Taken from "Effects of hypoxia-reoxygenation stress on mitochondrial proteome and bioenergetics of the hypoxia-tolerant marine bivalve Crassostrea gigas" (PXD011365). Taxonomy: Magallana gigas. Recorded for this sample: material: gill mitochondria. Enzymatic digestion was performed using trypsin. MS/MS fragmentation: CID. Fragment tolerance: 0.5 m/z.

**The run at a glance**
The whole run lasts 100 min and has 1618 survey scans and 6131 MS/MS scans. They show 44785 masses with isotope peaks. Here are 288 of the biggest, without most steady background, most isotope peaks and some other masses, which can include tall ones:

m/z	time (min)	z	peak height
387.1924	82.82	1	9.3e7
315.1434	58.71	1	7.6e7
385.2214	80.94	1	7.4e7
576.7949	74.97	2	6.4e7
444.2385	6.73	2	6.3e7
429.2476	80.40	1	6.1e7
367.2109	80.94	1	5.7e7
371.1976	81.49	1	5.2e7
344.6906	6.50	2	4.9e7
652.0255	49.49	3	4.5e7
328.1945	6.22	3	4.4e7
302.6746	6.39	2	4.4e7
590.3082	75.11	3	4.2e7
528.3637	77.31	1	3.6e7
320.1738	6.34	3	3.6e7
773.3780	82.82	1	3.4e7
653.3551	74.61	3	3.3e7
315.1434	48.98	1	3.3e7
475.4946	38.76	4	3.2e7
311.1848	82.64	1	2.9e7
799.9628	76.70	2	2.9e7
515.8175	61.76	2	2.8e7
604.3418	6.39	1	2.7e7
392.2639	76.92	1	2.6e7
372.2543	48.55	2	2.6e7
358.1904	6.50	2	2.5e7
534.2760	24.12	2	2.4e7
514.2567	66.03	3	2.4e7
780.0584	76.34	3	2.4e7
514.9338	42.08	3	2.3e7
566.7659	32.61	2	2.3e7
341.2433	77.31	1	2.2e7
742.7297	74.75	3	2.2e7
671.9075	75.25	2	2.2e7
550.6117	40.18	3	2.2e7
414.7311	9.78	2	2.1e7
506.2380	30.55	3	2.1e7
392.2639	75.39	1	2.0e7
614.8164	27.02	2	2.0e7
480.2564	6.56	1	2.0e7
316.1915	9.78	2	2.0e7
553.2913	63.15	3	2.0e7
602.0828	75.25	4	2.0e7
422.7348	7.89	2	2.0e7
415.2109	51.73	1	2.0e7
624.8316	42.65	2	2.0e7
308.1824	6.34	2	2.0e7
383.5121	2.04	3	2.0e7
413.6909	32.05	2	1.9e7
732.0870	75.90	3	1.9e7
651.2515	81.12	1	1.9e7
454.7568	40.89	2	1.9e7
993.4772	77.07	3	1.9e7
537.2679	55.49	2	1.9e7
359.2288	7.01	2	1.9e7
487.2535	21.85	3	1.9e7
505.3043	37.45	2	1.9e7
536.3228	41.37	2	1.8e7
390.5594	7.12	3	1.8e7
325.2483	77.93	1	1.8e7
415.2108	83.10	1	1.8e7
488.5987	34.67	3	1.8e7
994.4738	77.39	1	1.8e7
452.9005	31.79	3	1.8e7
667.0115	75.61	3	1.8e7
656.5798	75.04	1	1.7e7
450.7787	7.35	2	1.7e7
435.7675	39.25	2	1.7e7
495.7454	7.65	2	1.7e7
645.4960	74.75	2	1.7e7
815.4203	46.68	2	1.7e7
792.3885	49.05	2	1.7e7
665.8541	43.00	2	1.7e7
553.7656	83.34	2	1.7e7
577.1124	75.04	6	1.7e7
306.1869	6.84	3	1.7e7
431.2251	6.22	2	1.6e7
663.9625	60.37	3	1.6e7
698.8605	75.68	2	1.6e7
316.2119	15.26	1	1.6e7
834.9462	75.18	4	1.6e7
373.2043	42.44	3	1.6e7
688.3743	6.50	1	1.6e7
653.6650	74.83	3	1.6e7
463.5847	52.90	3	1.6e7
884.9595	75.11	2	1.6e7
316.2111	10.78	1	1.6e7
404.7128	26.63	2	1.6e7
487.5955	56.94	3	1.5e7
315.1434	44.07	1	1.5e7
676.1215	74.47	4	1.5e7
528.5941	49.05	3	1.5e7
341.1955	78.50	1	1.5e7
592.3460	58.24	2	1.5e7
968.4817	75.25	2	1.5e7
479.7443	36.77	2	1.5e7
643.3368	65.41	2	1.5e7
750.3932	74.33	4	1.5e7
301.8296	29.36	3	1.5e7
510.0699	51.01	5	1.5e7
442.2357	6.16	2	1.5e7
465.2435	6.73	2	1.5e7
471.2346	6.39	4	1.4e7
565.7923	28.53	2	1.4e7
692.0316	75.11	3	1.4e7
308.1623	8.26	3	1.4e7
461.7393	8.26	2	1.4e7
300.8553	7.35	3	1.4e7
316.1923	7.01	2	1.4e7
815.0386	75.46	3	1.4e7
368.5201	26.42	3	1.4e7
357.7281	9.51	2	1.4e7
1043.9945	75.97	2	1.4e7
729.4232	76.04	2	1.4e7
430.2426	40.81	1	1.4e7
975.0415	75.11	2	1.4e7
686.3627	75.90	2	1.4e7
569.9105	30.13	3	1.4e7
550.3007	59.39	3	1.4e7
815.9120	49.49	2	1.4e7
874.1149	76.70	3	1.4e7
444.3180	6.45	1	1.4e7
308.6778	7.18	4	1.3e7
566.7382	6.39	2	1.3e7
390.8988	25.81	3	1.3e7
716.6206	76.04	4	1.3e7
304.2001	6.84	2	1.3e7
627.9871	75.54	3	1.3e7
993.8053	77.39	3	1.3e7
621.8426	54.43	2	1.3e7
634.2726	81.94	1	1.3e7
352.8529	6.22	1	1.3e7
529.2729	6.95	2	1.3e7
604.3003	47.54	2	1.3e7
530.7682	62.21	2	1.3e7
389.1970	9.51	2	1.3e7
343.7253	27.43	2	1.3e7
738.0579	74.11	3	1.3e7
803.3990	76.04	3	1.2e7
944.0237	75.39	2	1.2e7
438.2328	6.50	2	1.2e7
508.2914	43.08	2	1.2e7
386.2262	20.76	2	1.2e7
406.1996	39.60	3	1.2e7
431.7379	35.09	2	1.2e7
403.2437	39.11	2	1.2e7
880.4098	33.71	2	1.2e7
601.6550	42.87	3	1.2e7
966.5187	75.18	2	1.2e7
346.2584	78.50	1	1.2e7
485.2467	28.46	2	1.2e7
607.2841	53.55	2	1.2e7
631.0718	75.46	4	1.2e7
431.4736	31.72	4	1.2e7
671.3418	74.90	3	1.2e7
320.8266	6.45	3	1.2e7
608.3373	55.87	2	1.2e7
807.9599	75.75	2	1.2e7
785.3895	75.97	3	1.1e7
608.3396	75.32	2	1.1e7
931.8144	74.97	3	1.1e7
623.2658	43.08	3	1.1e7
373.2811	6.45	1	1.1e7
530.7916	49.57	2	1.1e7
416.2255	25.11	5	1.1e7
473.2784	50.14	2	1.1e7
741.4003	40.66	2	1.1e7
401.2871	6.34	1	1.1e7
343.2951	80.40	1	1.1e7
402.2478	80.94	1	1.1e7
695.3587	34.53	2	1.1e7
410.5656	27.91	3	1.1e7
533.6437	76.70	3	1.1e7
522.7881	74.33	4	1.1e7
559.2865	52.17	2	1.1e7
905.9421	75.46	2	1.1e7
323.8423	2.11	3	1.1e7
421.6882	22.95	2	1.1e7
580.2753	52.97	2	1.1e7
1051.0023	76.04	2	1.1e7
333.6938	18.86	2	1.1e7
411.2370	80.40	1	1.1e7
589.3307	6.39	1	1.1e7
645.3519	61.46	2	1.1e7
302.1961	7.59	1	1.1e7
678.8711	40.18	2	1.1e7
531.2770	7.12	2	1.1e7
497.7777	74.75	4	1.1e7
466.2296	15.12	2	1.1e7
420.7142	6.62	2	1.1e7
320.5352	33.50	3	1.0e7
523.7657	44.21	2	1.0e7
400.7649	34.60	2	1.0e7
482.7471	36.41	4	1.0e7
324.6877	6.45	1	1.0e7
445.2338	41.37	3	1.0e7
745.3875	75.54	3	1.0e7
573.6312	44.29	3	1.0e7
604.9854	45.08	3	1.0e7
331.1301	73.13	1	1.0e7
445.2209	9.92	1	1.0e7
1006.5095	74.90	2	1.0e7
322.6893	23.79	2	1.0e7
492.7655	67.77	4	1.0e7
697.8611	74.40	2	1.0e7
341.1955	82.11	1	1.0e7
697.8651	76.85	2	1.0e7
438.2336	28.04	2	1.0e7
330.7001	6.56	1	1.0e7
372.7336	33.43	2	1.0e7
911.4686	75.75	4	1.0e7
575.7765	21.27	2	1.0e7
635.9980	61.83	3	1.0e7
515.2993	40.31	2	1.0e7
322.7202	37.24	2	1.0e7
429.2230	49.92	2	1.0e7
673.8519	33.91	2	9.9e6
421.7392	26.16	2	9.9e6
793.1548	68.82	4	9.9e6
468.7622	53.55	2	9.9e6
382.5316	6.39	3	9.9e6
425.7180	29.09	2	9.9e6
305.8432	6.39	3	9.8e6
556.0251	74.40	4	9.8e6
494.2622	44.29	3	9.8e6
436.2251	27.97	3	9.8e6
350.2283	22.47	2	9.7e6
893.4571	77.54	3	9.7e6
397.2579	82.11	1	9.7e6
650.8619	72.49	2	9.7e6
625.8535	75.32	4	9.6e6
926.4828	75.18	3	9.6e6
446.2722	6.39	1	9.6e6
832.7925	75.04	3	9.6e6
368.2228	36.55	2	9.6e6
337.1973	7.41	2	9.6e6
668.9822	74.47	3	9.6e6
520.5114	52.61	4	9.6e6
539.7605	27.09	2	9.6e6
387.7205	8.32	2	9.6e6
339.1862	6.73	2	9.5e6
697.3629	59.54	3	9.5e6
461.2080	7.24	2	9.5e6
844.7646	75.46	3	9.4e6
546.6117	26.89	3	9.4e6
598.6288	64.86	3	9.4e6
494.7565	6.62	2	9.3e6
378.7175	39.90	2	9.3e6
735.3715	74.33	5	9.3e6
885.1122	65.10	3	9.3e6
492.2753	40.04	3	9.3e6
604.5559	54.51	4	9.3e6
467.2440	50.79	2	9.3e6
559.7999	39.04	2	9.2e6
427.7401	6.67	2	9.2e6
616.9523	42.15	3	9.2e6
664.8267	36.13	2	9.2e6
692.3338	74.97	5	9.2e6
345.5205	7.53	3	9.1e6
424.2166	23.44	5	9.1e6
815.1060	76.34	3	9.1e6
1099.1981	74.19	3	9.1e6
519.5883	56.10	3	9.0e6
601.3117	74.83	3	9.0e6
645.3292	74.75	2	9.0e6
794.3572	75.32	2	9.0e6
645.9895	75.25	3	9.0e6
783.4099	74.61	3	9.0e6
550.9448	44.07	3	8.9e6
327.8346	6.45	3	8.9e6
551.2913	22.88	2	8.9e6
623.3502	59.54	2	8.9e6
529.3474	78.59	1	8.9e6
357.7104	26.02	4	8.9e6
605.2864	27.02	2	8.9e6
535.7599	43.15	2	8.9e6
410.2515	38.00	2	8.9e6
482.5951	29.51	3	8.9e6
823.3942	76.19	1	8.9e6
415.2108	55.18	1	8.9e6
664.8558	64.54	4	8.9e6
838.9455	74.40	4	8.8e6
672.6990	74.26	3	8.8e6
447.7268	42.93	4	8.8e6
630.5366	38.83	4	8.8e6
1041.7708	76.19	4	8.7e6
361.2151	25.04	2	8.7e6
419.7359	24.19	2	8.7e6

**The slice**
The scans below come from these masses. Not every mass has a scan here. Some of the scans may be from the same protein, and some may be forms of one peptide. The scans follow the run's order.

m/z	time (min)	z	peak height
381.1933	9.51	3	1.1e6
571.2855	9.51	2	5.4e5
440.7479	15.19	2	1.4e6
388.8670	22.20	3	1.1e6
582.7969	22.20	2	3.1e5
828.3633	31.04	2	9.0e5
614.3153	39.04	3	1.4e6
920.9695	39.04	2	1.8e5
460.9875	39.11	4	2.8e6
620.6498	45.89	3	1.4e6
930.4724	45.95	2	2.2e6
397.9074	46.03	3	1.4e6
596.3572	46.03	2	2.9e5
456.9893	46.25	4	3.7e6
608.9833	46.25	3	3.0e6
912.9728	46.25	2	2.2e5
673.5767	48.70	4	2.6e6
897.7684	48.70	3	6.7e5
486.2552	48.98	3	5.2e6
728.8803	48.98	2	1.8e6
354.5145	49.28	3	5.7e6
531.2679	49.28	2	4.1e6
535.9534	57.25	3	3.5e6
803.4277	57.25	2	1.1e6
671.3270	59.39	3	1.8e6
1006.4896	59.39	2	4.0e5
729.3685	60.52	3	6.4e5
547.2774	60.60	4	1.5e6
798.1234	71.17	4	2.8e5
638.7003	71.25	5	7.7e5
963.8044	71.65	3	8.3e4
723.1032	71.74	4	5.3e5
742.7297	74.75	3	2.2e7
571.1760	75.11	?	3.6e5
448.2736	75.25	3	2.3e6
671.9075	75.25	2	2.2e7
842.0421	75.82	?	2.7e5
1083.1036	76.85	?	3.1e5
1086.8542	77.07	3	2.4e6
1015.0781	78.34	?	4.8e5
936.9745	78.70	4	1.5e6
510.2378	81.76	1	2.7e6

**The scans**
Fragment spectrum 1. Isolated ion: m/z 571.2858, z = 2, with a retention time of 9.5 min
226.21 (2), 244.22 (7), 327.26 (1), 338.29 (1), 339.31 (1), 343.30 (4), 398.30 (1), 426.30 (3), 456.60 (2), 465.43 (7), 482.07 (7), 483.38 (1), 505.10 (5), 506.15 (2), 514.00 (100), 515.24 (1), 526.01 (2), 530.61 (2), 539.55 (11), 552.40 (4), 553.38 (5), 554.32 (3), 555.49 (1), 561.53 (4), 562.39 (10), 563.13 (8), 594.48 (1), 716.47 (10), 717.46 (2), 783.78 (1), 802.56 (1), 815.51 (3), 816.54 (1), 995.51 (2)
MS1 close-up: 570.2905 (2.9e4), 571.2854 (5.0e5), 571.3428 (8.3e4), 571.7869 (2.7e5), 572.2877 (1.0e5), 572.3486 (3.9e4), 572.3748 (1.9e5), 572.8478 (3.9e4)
Proposed peptide: DPNVHSM(+15.99)VVK (firm, 99%)
Fragment matches:
mz,ion
426.30,b_4+
465.43,y_8++
514.00,y_9++
716.47,y_6+
717.46,y_6+ isotope
815.51,y_7+
816.54,y_7+ isotope
995.51,b_9+

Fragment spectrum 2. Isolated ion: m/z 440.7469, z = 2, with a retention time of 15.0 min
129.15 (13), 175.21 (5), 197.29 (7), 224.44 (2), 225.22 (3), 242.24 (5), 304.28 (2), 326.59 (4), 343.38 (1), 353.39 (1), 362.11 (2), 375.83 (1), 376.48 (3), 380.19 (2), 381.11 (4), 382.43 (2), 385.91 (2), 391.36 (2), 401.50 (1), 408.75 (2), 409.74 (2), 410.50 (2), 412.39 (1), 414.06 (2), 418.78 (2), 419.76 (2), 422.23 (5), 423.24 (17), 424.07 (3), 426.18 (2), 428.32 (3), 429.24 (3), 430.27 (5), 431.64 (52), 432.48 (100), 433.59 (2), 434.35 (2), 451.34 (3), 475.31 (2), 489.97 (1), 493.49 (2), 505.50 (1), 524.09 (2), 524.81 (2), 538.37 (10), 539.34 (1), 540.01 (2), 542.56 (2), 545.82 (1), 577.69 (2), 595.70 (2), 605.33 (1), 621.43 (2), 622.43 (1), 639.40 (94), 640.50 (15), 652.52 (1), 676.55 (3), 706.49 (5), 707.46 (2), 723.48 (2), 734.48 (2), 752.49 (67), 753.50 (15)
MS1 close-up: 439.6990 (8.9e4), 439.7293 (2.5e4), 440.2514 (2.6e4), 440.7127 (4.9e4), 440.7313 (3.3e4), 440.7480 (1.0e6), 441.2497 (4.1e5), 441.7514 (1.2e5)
Proposed peptide: KITSFER (firm, 99%)
Fragment matches:
mz,ion
175.21,y_1+
225.22,b_2-NH3+
242.24,b_2+
304.28,y_2+
430.27,b_4+
431.64,precursor-H2O++
434.35,y_3-NH3+
451.34,y_3+
538.37,y_4+
539.34,y_4+ isotope
621.43,y_5-H2O+
639.40,y_5+
640.50,y_5+ isotope
706.49,b_6+
707.46,b_6+ isotope
734.48,y_6-H2O+
752.49,y_6+
753.50,y_6+ isotope

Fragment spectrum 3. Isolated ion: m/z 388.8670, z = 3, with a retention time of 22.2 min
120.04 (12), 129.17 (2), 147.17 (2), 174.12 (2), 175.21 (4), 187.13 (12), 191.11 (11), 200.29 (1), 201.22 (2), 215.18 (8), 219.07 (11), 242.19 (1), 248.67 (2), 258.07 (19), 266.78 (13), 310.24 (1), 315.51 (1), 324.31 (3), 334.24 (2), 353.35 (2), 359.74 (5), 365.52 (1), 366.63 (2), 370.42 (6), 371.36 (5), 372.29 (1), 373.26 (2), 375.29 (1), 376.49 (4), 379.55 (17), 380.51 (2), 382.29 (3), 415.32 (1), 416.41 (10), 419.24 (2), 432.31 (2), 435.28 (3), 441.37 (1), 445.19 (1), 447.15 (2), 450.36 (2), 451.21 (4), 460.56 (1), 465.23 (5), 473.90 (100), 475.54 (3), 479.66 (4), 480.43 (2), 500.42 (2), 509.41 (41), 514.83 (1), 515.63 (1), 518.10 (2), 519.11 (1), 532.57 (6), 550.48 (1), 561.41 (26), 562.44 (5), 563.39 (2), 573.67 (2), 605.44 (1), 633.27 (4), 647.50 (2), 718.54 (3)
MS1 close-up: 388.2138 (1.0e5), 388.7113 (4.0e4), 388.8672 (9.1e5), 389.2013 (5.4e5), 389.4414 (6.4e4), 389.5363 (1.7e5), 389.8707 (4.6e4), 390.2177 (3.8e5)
Proposed peptide: FADIADQKEK (firm, 99%)
Fragment matches:
mz,ion
120.04,immonium F
191.11,a_2+
219.07,b_2+
266.78,y_4++
324.31,y_5++
334.24,b_3+
359.74,y_6++
416.41,y_7++
447.15,b_4+
473.90,y_8++
509.41,y_9++
633.27,b_6+
647.50,y_5+
718.54,y_6+

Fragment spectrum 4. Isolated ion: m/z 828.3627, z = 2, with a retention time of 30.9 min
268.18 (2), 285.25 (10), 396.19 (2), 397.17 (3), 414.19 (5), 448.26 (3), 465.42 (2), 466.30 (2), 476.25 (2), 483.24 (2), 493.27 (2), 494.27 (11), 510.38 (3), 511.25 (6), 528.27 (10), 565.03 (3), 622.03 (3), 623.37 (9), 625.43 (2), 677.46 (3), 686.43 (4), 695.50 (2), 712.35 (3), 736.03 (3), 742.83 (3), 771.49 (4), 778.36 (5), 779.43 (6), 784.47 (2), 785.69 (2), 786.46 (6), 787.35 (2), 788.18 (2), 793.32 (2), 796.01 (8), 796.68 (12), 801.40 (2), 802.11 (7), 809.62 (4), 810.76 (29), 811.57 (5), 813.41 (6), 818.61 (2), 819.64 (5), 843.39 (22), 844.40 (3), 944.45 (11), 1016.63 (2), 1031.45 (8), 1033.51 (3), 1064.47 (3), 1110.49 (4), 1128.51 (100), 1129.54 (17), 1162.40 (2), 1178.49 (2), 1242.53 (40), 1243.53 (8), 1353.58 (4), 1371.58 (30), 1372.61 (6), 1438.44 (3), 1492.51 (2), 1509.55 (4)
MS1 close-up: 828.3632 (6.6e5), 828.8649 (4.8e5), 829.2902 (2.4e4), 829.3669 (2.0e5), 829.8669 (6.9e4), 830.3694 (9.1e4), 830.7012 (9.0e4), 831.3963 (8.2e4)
Proposed peptide: NGIENPSTGYEM(+15.99)EAK (firm, 99%)
Fragment matches:
mz,ion
268.18,b_3-NH3+
285.25,b_3+
396.19,b_4-H2O+
397.17,b_4-NH3+
414.19,b_4+
476.25,y_4-H2O+
494.27,y_4+
510.38,b_5-H2O+
511.25,b_5-NH3+
528.27,b_5+
622.03,y_11++
623.37,y_5+
625.43,b_6+
686.43,y_12++
712.35,b_7+
742.83,y_13++
771.49,y_14++
786.46,y_6+
787.35,y_6+ isotope
813.41,b_8+
843.39,y_7+
844.40,y_7+ isotope
944.45,y_8+
1031.45,y_9+
1033.51,b_10+
1110.49,y_10-H2O+
1128.51,y_10+
1129.54,y_10+ isotope
1162.40,b_11+
1242.53,y_11+
1243.53,y_11+ isotope
1353.58,y_12-H2O+
1371.58,y_12+
1372.61,y_12+ isotope
1509.55,b_14+

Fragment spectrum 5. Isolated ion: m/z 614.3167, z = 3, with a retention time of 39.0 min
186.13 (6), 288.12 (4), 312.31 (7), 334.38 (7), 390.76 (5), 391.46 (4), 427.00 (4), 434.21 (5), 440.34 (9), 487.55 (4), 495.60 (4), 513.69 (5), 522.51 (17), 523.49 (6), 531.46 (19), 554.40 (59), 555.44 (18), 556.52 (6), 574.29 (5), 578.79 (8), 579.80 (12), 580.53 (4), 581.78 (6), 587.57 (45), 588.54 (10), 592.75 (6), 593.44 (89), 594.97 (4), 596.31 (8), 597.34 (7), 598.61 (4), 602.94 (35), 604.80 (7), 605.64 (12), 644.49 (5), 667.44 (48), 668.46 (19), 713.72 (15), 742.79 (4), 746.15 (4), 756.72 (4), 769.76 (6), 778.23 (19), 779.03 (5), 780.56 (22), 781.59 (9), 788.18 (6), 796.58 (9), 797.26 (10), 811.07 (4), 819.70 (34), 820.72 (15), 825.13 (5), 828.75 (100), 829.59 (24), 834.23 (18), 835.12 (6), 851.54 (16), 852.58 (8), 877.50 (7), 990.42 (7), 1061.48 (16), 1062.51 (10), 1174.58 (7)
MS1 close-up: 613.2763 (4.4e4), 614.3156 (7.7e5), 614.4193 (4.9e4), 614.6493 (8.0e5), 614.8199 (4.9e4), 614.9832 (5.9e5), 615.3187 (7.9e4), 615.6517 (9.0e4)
Proposed peptide: GKTENM(+15.99)EALAILNQHR (firm, 99%)
Fragment matches:
mz,ion
186.13,b_2+
312.31,y_2+
334.38,y_5++
390.76,y_6++
440.34,y_3+
522.51,b_10-H2O++
531.46,b_10++
554.40,y_4+
555.44,y_4+ isotope
587.57,b_11++
644.49,b_12++
667.44,y_5+
668.46,y_5+ isotope
713.72,y_12++
778.23,y_13++
780.56,y_6+
781.59,y_6+ isotope
819.70,y_14-H2O++
828.75,y_14++
834.23,b_15++
851.54,y_7+
852.58,y_7+ isotope
877.50,b_8+
990.42,b_9+
1061.48,b_10+
1062.51,b_10+ isotope
1174.58,b_11+

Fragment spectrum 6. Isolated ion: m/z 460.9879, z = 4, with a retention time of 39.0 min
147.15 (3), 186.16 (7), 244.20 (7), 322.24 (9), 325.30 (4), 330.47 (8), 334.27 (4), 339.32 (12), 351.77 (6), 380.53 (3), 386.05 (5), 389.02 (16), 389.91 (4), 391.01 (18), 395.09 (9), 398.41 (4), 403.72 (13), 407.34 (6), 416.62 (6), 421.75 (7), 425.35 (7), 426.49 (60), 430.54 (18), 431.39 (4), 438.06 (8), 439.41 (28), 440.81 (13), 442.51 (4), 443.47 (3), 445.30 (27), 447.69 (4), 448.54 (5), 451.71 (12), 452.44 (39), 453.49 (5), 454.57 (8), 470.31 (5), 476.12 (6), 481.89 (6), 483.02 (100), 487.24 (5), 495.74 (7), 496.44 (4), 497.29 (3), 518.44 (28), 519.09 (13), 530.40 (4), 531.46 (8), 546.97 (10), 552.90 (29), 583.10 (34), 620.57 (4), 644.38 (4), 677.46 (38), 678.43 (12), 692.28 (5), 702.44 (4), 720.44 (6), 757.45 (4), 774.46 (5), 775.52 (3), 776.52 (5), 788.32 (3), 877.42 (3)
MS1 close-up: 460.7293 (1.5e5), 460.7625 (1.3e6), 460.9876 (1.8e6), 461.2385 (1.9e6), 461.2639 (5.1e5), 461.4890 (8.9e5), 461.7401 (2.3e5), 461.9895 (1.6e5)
Same neutral mass as scan 5, at another charge and at about the same time. Recurring here: scan 5's b_2+, b_8+, b_10++, b_12++ and y_6++.
Proposed peptide: GKTENM(+15.99)EALAILNQHR (firm, 99%)
Fragment matches:
mz,ion
186.16,b_2+
322.24,y_8+++
339.32,b_6++
389.02,y_10+++
391.01,y_6++
403.72,b_7++
426.49,y_7++
430.54,b_8-H2O++ or b_8-NH3++
438.06,y_11+++
439.41,b_8++
483.02,y_8++
495.74,b_9++
518.44,y_9++
530.40,b_5+
531.46,b_10++
552.90,y_14+++
583.10,y_10++
644.38,b_12++
677.46,b_6+
678.43,b_6+ isotope
788.32,b_7-H2O+
877.42,b_8+

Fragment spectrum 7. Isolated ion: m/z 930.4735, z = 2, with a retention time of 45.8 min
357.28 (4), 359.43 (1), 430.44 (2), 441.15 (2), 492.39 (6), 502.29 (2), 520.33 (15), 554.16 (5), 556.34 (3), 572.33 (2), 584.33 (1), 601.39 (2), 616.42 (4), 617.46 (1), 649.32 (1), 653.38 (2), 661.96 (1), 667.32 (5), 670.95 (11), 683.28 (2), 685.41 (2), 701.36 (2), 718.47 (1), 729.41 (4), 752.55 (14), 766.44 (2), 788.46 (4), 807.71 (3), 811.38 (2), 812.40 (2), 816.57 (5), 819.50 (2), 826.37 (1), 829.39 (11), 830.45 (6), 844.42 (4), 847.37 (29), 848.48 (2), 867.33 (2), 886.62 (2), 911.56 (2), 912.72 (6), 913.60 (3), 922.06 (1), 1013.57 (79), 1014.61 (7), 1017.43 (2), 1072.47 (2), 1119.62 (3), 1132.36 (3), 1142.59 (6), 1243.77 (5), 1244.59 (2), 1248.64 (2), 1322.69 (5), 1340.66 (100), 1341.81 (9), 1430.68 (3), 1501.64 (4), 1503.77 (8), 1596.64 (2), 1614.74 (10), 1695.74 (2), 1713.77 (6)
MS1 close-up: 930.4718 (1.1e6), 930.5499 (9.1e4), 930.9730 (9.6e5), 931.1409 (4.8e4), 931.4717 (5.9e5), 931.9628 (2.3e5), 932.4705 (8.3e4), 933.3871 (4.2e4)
Proposed peptide: LDQYPTEPQGDSVAIVK (firm, 99%)
Fragment matches:
mz,ion
357.28,b_3+
430.44,y_4+
492.39,a_4+
520.33,b_4+
616.42,y_6+
617.46,y_6+ isotope
670.95,y_13++
701.36,b_6-NH3+
752.55,y_14++
788.46,y_8+
816.57,y_15++
829.39,b_7-H2O+
847.37,b_7+
848.48,b_7+ isotope
1013.57,y_10+
1014.61,y_10+ isotope
1072.47,b_9+
1142.59,y_11+
1243.77,y_12+
1244.59,b_11+
1322.69,y_13-H2O+
1340.66,y_13+
1341.81,y_13+ isotope
1430.68,b_13+
1501.64,b_14+
1503.77,y_14+
1614.74,b_15+
1713.77,b_16+

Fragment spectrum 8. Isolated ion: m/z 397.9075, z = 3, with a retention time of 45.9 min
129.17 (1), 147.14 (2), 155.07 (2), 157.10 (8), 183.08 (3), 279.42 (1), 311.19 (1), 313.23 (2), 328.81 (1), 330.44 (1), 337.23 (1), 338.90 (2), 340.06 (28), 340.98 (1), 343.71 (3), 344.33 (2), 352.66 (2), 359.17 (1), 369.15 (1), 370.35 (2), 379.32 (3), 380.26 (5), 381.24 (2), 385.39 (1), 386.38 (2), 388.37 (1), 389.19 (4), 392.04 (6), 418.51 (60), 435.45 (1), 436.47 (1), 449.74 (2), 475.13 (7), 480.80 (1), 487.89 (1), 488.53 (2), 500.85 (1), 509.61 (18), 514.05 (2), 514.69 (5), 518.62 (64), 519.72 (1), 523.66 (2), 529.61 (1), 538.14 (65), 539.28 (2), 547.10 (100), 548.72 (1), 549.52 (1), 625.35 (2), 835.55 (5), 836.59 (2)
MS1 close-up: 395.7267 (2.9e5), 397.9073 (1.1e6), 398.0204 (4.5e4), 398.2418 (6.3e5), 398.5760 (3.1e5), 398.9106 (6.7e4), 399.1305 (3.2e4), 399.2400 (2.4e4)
Proposed peptide: VGSLPLHVLEK (firm, 99%)
Fragment matches:
mz,ion
157.10,b_2+
313.23,y_5++
340.06,y_9-H2O+++
343.71,b_7-H2O++
389.19,y_3+
392.04,precursor-H2O+++
418.51,y_7++
509.61,y_9-H2O++ or y_9-NH3++
518.62,y_9++
547.10,y_10++
625.35,y_5+
835.55,y_7+
836.59,y_7+ isotope

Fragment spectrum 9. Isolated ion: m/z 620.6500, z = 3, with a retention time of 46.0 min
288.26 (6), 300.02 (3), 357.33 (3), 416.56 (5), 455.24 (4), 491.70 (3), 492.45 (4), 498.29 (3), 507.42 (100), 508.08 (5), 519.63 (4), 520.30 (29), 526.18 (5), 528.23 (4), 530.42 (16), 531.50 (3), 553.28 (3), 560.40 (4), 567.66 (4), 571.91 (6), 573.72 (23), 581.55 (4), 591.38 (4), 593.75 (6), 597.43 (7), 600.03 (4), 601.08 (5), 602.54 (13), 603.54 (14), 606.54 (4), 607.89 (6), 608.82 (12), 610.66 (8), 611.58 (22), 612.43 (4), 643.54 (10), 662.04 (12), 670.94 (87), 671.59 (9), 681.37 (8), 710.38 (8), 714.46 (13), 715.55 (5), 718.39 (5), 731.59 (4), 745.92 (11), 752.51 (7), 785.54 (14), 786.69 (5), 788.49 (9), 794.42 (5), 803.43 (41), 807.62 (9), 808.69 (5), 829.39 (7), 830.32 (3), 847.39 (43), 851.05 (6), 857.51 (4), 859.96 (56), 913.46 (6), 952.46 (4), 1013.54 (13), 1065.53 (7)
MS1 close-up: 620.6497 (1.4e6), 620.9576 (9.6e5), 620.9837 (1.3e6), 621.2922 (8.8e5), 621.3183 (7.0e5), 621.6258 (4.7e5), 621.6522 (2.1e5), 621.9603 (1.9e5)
The same neutral mass as scan 7, in a different charge state and at about the same time. Recurring here: that scan's b_3+, b_4+, b_7+, y_8+, y_10+, y_13++ and y_14++.
Proposed peptide: LDQYPTEPQGDSVAIVK (good, 90%)
Fragment matches:
mz,ion
357.33,b_3+
507.42,y_10++
520.30,b_4+
571.91,y_11++
662.04,y_13-H2O++
670.94,y_13++
714.46,y_7-NH3+
715.55,y_7-NH3+ isotope
718.39,b_6+
731.59,y_7+
752.51,y_14++
788.49,y_8+
807.62,y_15-H2O++ or b_15++
829.39,b_7-H2O+
847.39,b_7+
857.51,b_16++
1013.54,y_10+

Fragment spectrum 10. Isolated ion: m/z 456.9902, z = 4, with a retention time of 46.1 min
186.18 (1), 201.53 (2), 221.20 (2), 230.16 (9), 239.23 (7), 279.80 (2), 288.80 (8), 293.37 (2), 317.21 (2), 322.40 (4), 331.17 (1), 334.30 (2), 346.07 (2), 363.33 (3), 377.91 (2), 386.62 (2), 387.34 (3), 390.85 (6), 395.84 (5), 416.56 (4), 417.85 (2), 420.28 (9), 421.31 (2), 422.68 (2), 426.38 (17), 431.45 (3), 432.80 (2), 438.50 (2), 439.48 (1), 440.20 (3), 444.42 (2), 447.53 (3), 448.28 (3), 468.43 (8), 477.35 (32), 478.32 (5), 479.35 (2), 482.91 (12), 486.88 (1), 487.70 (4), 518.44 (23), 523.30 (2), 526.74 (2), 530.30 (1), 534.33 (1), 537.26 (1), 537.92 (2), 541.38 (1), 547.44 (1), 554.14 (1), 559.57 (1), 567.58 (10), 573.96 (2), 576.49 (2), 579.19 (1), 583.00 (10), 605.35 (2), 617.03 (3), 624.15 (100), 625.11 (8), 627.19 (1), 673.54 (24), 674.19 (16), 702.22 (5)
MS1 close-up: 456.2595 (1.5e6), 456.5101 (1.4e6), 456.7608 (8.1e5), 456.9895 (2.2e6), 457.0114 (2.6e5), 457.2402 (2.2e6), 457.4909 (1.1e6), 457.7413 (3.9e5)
Compared with scan 6, the neutral mass is about 15.99 Da lighter. Recurring here: scan 6's y_7++, y_8++, y_9++ and y_10++. Moved by the same mass, divided by the ion's charge: scan 6's b_8++ to 431.45, b_9++ to 487.70.
Proposed peptide: GKTENMEALAILNQHR (firm, 99%)
Fragment matches:
mz,ion
426.38,y_7++
431.45,b_8++
440.20,y_3+
482.91,y_8++
487.70,b_9++
518.44,y_9++
583.00,y_10++

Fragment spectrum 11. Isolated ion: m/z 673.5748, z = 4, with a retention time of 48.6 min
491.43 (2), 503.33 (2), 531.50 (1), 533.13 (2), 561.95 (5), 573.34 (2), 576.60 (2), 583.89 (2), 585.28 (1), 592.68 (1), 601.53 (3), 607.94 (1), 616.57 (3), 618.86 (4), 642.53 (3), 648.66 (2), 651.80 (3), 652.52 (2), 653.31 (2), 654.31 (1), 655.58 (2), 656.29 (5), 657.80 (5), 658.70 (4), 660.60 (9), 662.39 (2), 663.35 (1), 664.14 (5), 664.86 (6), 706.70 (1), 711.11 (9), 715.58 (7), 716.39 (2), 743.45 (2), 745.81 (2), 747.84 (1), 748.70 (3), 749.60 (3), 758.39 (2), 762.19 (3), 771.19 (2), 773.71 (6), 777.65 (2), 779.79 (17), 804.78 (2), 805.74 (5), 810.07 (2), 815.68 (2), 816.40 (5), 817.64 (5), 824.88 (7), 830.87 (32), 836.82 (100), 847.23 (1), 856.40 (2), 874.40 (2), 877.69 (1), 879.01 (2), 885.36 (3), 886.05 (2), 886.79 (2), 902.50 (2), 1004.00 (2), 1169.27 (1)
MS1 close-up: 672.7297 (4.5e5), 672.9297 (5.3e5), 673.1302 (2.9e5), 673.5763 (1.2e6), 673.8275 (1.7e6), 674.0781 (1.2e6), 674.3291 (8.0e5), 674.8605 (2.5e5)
Proposed peptide: ALGNPDHEFTSYGTGNKDTLDTIPK (firm, 99%)
Fragment matches:
mz,ion
779.79,y_21+++
816.40,b_8-H2O+
836.82,y_23+++
902.50,y_8+

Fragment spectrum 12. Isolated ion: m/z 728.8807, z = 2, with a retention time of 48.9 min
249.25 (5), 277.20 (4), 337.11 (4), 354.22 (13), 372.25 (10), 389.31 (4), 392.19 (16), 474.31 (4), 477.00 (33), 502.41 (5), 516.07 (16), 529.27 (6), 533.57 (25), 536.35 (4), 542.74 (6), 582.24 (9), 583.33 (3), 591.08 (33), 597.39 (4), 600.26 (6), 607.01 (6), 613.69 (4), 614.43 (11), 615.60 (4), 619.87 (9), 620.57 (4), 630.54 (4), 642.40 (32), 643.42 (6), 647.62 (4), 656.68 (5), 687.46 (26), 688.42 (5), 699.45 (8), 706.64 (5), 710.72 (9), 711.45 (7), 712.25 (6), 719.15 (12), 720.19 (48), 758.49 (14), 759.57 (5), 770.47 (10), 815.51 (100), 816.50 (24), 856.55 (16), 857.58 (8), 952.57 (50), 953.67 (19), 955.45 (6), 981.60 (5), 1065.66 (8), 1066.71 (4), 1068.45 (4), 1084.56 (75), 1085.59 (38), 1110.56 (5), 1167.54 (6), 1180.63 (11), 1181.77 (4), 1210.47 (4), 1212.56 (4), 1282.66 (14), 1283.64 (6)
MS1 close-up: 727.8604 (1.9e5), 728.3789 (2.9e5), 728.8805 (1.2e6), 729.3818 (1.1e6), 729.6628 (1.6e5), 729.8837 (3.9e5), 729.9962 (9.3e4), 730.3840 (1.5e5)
Proposed peptide: YIDLHGAGQLVDR (firm, 99%)
Fragment matches:
mz,ion
249.25,a_2+
277.20,b_2+
372.25,y_3-NH3+
389.31,y_3+
392.19,b_3+
477.00,y_9++
502.41,y_4+
533.57,y_10++
591.08,y_11++
614.43,a_5+
630.54,y_5+
642.40,b_5+
643.42,b_5+ isotope
687.46,y_6+
688.42,y_6+ isotope
699.45,b_6+
720.19,precursor-H2O++
758.49,y_7+
759.57,y_7+ isotope
770.47,b_7+
815.51,y_8+
816.50,y_8+ isotope
952.57,y_9+
953.67,y_9+ isotope
955.45,b_9+
1065.66,y_10+
1066.71,y_10+ isotope
1167.54,b_11+
1180.63,y_11+
1181.77,y_11+ isotope
1282.66,b_12+
1283.64,b_12+ isotope

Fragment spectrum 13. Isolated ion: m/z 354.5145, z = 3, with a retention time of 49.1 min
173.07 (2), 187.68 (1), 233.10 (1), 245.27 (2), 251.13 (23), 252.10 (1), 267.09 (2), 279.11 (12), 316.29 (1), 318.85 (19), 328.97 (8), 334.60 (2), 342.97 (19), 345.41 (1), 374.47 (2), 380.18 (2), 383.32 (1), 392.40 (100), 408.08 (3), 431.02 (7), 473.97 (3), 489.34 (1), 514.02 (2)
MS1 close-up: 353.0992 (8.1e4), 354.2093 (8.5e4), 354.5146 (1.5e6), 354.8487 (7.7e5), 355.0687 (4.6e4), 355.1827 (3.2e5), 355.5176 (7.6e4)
Proposed peptide: DYFFDKVK (firm, 99%)
Fragment matches:
mz,ion
245.27,y_4++
251.13,a_2+
279.11,b_2+
318.85,y_5++
392.40,y_6++
473.97,y_7++

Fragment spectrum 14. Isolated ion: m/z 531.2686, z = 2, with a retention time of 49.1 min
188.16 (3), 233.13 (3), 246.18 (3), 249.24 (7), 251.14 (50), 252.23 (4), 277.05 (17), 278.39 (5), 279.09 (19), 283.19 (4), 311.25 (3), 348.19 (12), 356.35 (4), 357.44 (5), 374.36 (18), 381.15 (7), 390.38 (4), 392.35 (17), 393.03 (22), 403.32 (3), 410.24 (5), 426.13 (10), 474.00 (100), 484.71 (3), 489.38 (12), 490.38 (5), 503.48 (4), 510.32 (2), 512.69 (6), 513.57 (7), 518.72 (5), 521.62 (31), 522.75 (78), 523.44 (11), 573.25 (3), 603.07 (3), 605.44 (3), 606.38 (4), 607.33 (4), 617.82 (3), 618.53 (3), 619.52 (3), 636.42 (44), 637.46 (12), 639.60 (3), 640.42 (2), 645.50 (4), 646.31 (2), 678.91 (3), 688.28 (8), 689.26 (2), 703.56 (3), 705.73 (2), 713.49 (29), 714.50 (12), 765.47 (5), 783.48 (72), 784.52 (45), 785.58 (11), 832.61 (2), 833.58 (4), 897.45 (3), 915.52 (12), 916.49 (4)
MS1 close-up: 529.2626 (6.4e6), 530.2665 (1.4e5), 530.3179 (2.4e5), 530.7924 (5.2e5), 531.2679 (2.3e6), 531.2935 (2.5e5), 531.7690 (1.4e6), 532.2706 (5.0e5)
Same neutral mass as scan 13, at another charge and at about the same time. Shared peaks include scan 13's b_2+, y_6++ and y_7++.
Proposed peptide: DYFFDKVK (firm, 99%)
Fragment matches:
mz,ion
246.18,y_2+
251.14,a_2+
279.09,b_2+
356.35,y_3-H2O+
374.36,y_3+
392.35,y_6++
426.13,b_3+
474.00,y_7++
489.38,y_4+
490.38,y_4+ isotope
573.25,b_4+
636.42,y_5+
637.46,y_5+ isotope
688.28,b_5+
689.26,b_5+ isotope
765.47,y_6-H2O+
783.48,y_6+
784.52,y_6+ isotope
897.45,b_7-H2O+
915.52,b_7+
916.49,b_7+ isotope

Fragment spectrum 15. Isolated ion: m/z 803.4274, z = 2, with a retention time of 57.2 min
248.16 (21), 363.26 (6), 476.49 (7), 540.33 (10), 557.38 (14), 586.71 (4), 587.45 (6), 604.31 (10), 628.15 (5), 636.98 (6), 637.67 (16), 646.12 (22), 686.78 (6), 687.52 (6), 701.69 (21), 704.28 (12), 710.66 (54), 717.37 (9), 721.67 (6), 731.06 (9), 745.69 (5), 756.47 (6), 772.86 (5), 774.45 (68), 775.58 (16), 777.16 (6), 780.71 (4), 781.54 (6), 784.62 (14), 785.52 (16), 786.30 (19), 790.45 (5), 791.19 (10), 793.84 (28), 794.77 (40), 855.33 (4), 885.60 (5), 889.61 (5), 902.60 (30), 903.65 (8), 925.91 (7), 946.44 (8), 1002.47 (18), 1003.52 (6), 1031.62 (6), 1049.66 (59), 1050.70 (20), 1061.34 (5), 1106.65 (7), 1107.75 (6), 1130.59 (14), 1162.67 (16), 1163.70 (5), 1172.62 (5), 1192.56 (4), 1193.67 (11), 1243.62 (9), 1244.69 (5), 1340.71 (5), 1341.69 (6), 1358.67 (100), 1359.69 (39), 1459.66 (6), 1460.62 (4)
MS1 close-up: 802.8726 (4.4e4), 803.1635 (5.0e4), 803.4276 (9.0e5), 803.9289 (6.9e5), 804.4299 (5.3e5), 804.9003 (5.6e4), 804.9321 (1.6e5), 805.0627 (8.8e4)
Proposed peptide: GEEQIFKGLQLDTK (firm, 99%)
Fragment matches:
mz,ion
248.16,y_2+
363.26,y_3+
540.33,b_5-NH3+
557.38,b_5+
604.31,y_5+
646.12,y_11++
704.28,b_6+
710.66,y_12++
717.37,y_6+
756.47,y_7-H2O+
774.45,y_7+
775.58,y_7+ isotope
794.77,precursor-H2O++
885.60,y_8-NH3+
902.60,y_8+
903.65,y_8+ isotope
1002.47,b_9+
1003.52,b_9+ isotope
1031.62,y_9-H2O+
1049.66,y_9+
1050.70,y_9+ isotope
1130.59,b_10+
1162.67,y_10+
1163.70,y_10+ isotope
1243.62,b_11+
1244.69,b_11+ isotope
1340.71,b_12-H2O+
1341.69,b_12-NH3+
1358.67,b_12+
1359.69,b_12+ isotope
1459.66,b_13+
1460.62,b_13+ isotope

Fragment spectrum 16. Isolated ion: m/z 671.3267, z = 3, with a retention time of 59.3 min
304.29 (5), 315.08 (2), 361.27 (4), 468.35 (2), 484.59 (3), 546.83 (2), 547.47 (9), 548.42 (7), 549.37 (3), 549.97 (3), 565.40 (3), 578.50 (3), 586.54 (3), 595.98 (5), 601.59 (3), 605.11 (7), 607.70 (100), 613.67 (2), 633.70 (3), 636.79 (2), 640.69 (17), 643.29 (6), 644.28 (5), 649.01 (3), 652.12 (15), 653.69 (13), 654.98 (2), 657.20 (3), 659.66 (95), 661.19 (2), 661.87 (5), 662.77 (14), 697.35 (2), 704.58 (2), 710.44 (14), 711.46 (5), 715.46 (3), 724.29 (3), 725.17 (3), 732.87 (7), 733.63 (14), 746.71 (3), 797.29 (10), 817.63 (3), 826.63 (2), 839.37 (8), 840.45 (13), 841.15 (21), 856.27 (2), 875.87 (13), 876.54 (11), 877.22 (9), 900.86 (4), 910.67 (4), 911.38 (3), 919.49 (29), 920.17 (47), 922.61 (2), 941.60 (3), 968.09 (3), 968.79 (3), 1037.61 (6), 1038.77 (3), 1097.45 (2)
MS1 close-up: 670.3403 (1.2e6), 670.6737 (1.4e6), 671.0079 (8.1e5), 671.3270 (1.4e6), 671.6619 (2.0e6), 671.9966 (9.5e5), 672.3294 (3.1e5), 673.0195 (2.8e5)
Proposed peptide: SSSASELAALQKEYGEWR (firm, 99%)
Fragment matches:
mz,ion
361.27,y_2+
547.47,y_4+
605.11,y_9++
607.70,y_16-H2O+++
640.69,y_10++
652.12,b_13++
710.44,y_5+
711.46,y_5+ isotope
715.46,b_8-H2O+
733.63,b_14++ or b_8+
797.29,y_13++
826.63,b_16++
839.37,y_6+
840.45,y_14++
875.87,y_15++
919.49,b_17++ or y_16++

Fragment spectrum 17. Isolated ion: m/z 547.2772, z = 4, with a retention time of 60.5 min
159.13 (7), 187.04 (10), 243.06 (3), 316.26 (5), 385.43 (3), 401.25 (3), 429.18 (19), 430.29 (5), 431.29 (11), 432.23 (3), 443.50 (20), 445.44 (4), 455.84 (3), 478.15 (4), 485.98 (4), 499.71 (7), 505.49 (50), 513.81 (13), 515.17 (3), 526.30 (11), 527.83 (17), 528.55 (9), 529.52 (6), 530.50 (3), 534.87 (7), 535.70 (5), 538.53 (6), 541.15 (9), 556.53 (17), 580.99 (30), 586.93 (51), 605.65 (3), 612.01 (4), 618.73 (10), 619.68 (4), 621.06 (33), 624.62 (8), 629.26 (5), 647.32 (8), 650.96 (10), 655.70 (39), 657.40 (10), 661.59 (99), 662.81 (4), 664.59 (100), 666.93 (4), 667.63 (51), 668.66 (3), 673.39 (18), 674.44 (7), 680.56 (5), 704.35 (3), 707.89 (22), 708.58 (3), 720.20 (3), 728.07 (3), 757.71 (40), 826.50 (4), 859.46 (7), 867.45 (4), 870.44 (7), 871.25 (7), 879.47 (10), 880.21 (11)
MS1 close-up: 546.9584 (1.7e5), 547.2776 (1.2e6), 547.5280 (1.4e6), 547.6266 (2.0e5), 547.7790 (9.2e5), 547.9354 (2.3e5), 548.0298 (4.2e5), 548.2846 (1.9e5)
Proposed peptide: SVEIPFWSEGPYGPEHVKK (firm, 99%)
Fragment matches:
mz,ion
187.04,b_2+
316.26,b_3+
429.18,b_4+
430.29,b_4+ isotope
443.50,y_12+++
505.49,y_13+++
526.30,b_5+
527.83,y_9++
556.53,y_10++
586.93,y_15+++
621.06,y_11++
624.62,y_16+++
664.59,y_12++
667.63,y_17+++
673.39,b_6+
674.44,b_6+ isotope
757.71,y_13++
859.46,b_7+
879.47,y_15++

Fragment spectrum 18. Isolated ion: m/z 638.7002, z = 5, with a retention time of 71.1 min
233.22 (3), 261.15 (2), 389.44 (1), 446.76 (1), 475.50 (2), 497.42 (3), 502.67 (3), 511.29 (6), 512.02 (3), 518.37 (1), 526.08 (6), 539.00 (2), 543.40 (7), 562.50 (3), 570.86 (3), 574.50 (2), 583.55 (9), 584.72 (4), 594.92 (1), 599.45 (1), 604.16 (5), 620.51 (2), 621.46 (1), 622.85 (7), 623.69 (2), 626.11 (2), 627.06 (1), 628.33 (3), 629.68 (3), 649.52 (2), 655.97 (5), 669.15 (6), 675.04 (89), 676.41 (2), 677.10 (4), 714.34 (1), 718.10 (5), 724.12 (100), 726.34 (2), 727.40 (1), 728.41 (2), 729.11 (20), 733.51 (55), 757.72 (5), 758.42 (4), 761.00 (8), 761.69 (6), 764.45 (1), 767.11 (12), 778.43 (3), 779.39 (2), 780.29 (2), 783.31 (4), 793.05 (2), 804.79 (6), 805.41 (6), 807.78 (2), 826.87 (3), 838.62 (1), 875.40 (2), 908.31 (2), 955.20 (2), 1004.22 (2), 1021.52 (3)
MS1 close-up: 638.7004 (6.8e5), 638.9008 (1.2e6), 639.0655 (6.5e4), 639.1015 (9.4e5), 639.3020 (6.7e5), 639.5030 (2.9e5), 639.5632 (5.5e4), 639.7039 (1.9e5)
Proposed peptide: FIKEMENEFGVDHVYSVDTFNEMRPR (firm, 99%)
Fragment matches:
mz,ion
233.22,a_2+
261.15,b_2+
511.29,b_8++
583.55,y_9++
675.04,y_17+++
724.12,y_18+++
767.11,y_19+++
778.43,b_6+
1021.52,b_8+

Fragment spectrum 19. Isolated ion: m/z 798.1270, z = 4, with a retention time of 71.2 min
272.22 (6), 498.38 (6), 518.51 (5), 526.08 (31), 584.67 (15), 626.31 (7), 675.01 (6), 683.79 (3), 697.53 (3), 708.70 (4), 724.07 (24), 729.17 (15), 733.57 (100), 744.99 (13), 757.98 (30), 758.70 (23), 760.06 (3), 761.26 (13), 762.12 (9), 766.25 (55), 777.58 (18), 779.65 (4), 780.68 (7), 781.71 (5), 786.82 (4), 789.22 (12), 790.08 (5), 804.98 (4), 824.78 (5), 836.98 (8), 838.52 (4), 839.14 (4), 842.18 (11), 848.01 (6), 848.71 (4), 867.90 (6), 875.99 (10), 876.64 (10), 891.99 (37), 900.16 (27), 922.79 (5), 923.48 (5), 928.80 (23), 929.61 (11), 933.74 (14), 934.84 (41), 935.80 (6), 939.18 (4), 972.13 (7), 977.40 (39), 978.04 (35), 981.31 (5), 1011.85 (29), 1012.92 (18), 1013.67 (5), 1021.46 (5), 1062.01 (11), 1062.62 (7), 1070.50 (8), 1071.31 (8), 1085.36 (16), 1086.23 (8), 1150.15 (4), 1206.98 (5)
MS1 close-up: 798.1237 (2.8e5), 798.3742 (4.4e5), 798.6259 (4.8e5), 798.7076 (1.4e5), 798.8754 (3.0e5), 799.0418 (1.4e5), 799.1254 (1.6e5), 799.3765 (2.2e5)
Proposed peptide: FIKEMENEFGVDHVYSVDTFNEMRPR (firm, 99%)
Fragment matches:
mz,ion
272.22,y_2+
526.08,y_8++
584.67,y_14+++ or b_9++
724.07,y_18+++
757.98,y_12++
789.22,b_13++
838.52,b_14++
875.99,y_14++
933.74,y_15++
934.84,y_23+++
977.40,y_24+++
1011.85,y_17++
1021.46,b_8+
1070.50,b_18++
1085.36,y_18++

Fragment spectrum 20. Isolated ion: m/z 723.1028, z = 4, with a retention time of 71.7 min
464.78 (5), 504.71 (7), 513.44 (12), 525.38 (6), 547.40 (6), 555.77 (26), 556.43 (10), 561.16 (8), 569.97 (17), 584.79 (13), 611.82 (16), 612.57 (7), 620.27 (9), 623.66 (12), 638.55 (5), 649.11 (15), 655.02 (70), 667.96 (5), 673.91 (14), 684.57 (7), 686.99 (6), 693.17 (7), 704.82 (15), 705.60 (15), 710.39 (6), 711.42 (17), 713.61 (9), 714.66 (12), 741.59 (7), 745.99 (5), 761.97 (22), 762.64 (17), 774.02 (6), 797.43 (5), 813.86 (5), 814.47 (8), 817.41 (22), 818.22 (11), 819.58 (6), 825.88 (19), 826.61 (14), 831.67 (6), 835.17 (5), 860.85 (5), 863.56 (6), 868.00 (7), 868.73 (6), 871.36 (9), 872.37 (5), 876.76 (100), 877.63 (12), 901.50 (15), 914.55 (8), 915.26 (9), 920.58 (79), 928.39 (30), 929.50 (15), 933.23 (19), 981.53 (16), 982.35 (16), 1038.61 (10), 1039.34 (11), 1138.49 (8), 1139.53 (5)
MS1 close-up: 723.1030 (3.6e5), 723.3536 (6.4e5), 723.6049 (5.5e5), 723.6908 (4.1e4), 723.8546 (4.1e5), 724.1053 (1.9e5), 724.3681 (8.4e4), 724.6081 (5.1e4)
Proposed peptide: MGNMHGWGGPITQNWIDDQLILQHK (firm, 99%)
Fragment matches:
mz,ion
464.78,b_9++
513.44,b_10++
525.38,y_4+
569.97,b_11++
584.79,y_14+++
620.27,b_12++ or y_5-H2O+
638.55,y_5+
655.02,y_16+++
673.91,y_17+++
684.57,b_13++
741.59,b_14++
761.97,y_12++
814.47,b_7+
871.36,b_8+
872.37,b_8+ isotope
876.76,y_14++
915.26,b_24+++
920.58,y_24+++
928.39,b_9+
929.50,b_9+ isotope
933.23,y_15++
981.53,y_16++
1038.61,y_18++
1138.49,b_11+
1139.53,b_11+ isotope

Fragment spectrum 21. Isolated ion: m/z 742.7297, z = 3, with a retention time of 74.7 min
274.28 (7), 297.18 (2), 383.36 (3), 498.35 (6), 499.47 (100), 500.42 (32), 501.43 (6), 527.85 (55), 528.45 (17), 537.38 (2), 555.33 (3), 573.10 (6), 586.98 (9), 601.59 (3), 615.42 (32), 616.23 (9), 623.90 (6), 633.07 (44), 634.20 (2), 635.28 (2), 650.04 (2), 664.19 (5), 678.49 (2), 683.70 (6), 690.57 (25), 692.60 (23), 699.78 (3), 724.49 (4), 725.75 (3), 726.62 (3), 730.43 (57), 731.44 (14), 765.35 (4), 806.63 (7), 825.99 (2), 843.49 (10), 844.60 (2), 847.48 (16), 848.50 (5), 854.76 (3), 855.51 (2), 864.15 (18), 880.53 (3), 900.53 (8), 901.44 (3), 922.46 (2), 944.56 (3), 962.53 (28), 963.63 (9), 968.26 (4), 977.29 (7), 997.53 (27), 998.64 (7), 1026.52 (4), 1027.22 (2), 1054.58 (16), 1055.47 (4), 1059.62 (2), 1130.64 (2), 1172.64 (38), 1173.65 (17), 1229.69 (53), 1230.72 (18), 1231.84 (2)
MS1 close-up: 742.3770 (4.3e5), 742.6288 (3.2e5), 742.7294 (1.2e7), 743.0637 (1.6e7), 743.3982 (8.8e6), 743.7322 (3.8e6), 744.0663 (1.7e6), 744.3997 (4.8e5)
Proposed peptide: LGLVDHLVDPLGPGIDDPEVR (firm, 99%)
Fragment matches:
mz,ion
274.28,y_2+
383.36,b_4+
498.35,b_5+
499.47,y_9++
527.85,y_10++
586.98,b_11++
615.42,y_5+
616.23,y_5+ isotope
623.90,y_12-H2O++
633.07,y_12++
635.28,b_6+
690.57,y_13++
692.60,b_14++
730.43,y_6+
731.44,y_6+ isotope
806.63,b_16++
843.49,y_7+
844.60,y_7+ isotope
847.48,b_8+
848.50,b_8+ isotope
864.15,b_17++
900.53,y_8+
901.44,y_8+ isotope
944.56,b_9-H2O+
962.53,b_9+
963.63,b_9+ isotope
977.29,b_19++
997.53,y_9+
998.64,y_9+ isotope
1026.52,b_20++
1054.58,y_10+
1055.47,y_10+ isotope
1059.62,b_10+
1172.64,b_11+
1173.65,b_11+ isotope
1229.69,b_12+
1230.72,b_12+ isotope

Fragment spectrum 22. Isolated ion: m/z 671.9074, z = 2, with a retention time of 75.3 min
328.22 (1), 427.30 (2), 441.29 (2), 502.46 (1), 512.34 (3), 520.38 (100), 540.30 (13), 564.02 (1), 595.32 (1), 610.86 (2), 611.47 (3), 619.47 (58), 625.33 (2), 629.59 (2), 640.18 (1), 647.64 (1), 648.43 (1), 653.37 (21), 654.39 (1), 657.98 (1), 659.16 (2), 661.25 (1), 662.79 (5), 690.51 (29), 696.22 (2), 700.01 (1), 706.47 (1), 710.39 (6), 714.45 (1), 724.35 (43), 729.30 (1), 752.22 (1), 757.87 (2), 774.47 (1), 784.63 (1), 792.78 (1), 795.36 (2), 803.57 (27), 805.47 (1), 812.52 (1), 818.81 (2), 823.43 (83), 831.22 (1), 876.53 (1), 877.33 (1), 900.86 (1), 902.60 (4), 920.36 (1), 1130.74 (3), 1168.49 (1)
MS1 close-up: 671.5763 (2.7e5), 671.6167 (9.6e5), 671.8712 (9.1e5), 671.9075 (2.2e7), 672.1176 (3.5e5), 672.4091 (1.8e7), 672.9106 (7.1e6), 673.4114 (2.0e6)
Proposed peptide: VIDLVLAVPFTR (firm, 99%)
Fragment matches:
mz,ion
512.34,a_5+
520.38,y_4+
540.30,b_5+
619.47,y_5+
653.37,b_6+
654.39,b_6+ isotope
662.79,precursor-H2O++
690.51,y_6+
724.35,b_7+
803.57,y_7+
823.43,b_8+
1130.74,y_10+

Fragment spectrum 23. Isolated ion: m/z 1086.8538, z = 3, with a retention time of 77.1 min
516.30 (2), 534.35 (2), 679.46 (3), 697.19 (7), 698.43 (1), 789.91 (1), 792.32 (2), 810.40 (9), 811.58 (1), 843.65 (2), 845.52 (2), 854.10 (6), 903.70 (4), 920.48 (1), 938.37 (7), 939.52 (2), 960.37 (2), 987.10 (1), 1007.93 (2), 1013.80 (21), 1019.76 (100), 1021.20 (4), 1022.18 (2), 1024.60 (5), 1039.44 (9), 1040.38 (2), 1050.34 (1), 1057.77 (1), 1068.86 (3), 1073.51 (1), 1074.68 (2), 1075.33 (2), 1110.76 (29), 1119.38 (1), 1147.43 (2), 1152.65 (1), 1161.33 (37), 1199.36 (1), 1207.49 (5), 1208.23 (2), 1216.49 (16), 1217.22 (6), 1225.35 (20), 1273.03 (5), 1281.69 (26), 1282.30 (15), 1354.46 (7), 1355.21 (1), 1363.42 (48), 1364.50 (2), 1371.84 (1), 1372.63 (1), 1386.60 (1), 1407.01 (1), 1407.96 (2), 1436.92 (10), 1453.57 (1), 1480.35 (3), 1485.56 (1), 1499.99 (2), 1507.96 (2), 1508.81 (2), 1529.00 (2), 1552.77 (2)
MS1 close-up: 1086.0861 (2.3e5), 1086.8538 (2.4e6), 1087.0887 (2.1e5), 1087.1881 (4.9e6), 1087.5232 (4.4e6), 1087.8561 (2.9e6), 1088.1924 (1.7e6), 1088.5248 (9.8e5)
Proposed peptide: SDPSFYLQTGDEIVQWYSDAIKNDIEPK (firm, 99%)
Fragment matches:
mz,ion
516.30,b_5-H2O+
534.35,b_5+
792.32,b_7-H2O+
810.40,b_7+
811.58,b_7+ isotope
854.10,y_14++
938.37,b_8+
939.52,b_8+ isotope
1013.80,y_26-H2O+++ or y_26-NH3+++
1019.76,y_26+++
1024.60,y_17++
1039.44,b_9+
1040.38,b_9+ isotope
1110.76,y_19++
1161.33,y_20++
1216.49,y_21-H2O++ or y_21-NH3++
1225.35,y_21++
1281.69,y_22++
1363.42,y_23++
1436.92,y_24++
1480.35,y_25++
1529.00,y_26++
1552.77,b_14+

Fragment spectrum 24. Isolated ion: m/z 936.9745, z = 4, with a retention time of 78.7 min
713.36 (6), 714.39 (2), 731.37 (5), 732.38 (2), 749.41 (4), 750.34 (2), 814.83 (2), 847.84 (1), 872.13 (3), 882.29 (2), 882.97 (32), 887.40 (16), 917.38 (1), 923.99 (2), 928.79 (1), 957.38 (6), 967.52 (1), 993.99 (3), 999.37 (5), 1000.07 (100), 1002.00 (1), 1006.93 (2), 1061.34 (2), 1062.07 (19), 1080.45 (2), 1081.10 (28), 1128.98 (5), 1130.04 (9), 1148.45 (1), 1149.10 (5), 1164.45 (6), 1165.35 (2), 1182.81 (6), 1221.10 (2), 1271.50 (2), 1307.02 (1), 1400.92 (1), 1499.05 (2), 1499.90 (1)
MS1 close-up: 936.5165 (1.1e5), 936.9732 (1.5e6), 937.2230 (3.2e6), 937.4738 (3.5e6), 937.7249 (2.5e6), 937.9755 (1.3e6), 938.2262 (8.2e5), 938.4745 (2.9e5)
Proposed peptide: VTTGFGWPVGMATLADEVGIDVAAHVAEDLGKAFGSR (firm, 98%)
Fragment matches:
mz,ion
731.37,b_7-H2O+
732.38,b_7-H2O+ isotope
749.41,b_7+
750.34,b_7+ isotope
872.13,y_17++
957.38,y_19++
1006.93,y_20++
1130.04,y_33+++
1164.45,y_23++
1271.50,y_25++

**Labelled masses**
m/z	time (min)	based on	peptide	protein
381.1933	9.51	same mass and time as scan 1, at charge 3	DPNVHSM(+15.99)VVK	Trifunctional enzyme subunit alpha, mitochondrial (K1QSX8)
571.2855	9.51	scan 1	DPNVHSM(+15.99)VVK	Trifunctional enzyme subunit alpha, mitochondrial (K1QSX8)
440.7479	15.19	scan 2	KITSFER	Trifunctional enzyme subunit alpha, mitochondrial (K1QSX8)
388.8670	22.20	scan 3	FADIADQKEK	Insulin-degrading enzyme (A0A8W8IQI0)
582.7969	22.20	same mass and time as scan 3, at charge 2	FADIADQKEK	Insulin-degrading enzyme (A0A8W8IQI0)
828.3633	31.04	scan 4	NGIENPSTGYEM(+15.99)EAK	Trifunctional enzyme subunit alpha, mitochondrial (K1QSX8)
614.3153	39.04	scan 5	GKTENM(+15.99)EALAILNQHR	Trifunctional enzyme subunit alpha, mitochondrial (K1QSX8)
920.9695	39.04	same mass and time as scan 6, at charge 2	GKTENM(+15.99)EALAILNQHR	Trifunctional enzyme subunit alpha, mitochondrial (K1QSX8)
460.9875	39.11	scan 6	GKTENM(+15.99)EALAILNQHR	Trifunctional enzyme subunit alpha, mitochondrial (K1QSX8)
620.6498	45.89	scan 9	LDQYPTEPQGDSVAIVK	Alpha-N-acetylglucosaminidase (K1QMS4)
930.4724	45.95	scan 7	LDQYPTEPQGDSVAIVK	Alpha-N-acetylglucosaminidase (K1QMS4)
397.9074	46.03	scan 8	VGSLPLHVLEK	DUF885 domain-containing protein (A0A8W8ITS4)
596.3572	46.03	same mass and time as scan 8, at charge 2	VGSLPLHVLEK	DUF885 domain-containing protein (A0A8W8ITS4)
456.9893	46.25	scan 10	GKTENMEALAILNQHR	Trifunctional enzyme subunit alpha, mitochondrial (K1QSX8)
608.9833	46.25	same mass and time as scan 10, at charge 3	GKTENMEALAILNQHR	Trifunctional enzyme subunit alpha, mitochondrial (K1QSX8)
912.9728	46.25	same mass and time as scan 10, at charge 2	GKTENMEALAILNQHR	Trifunctional enzyme subunit alpha, mitochondrial (K1QSX8)
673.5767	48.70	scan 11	ALGNPDHEFTSYGTGNKDTLDTIPK	a variant or close relative of Insulin-degrading enzyme (A0A8W8IQI0)
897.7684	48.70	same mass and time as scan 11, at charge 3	ALGNPDHEFTSYGTGNKDTLDTIPK	a variant or close relative of Insulin-degrading enzyme (A0A8W8IQI0)
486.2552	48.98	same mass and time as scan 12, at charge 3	YIDLHGAGQLVDR	Trifunctional enzyme subunit alpha, mitochondrial (K1QSX8)
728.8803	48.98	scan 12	YIDLHGAGQLVDR	Trifunctional enzyme subunit alpha, mitochondrial (K1QSX8)
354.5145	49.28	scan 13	DYFFDKVK	Trifunctional enzyme subunit alpha, mitochondrial (K1QSX8)
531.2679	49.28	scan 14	DYFFDKVK	Trifunctional enzyme subunit alpha, mitochondrial (K1QSX8)
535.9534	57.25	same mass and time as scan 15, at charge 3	GEEQIFKGLQLDTK	Trifunctional enzyme subunit alpha, mitochondrial (K1QSX8)
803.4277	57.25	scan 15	GEEQIFKGLQLDTK	Trifunctional enzyme subunit alpha, mitochondrial (K1QSX8)
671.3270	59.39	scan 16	SSSASELAALQKEYGEWR	DUF885 domain-containing protein (A0A8W8ITS4)
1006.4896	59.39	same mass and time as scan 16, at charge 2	SSSASELAALQKEYGEWR	DUF885 domain-containing protein (A0A8W8ITS4)
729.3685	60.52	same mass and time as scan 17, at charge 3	SVEIPFWSEGPYGPEHVKK	Insulin-degrading enzyme (A0A8W8IQI0)
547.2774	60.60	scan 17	SVEIPFWSEGPYGPEHVKK	Insulin-degrading enzyme (A0A8W8IQI0)
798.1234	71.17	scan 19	FIKEMENEFGVDHVYSVDTFNEMRPR	Alpha-N-acetylglucosaminidase (K1QMS4)
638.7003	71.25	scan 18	FIKEMENEFGVDHVYSVDTFNEMRPR	Alpha-N-acetylglucosaminidase (K1QMS4)
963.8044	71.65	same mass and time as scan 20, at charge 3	MGNMHGWGGPITQNWIDDQLILQHK	Alpha-N-acetylglucosaminidase (K1QMS4)
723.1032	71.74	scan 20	MGNMHGWGGPITQNWIDDQLILQHK	Alpha-N-acetylglucosaminidase (K1QMS4)
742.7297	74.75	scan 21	LGLVDHLVDPLGPGIDDPEVR	Trifunctional enzyme subunit alpha, mitochondrial (K1QSX8)
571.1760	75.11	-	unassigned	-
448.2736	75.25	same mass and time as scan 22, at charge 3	VIDLVLAVPFTR	Trifunctional enzyme subunit alpha, mitochondrial (K1QSX8)
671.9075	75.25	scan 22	VIDLVLAVPFTR	Trifunctional enzyme subunit alpha, mitochondrial (K1QSX8)
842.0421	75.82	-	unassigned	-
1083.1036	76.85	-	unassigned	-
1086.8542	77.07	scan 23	SDPSFYLQTGDEIVQWYSDAIKNDIEPK	a variant or close relative of DUF885 domain-containing protein (A0A8W8ITS4)
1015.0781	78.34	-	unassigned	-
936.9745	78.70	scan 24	VTTGFGWPVGMATLADEVGIDVAAHVAEDLGKAFGSR	Trifunctional enzyme subunit alpha, mitochondrial (K1QSX8)
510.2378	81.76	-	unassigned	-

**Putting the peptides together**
- Scans 1, 2, 4, 5, 6, 10, 12, 13, 14, 15, 21, 22 and 24: 10 peptides of Trifunctional enzyme subunit alpha, mitochondrial (CGI_10023439, K1QSX8, Magallana gigas). These scans cover residues 1458-1467, 1591-1611, 1645-1664, 1687-1701, 1776-1789, 1792-1798, 1950-1986, 2024-2039 and 2098-2110 of its 2143 residues.
- Scans 3, 11 and 17: 3 peptides of Insulin-degrading enzyme (A0A8W8IQI0, Magallana gigas) or of its close relatives.
- Scans 7, 9, 18, 19 and 20: 3 peptides of Alpha-N-acetylglucosaminidase (CGI_10021969, K1QMS4, Magallana gigas). These scans cover residues 217-241, 330-355 and 779-795 of its 859 residues.
- Scans 8, 16 and 23: 3 peptides of DUF885 domain-containing protein (A0A8W8ITS4, Magallana gigas) or of its close relatives.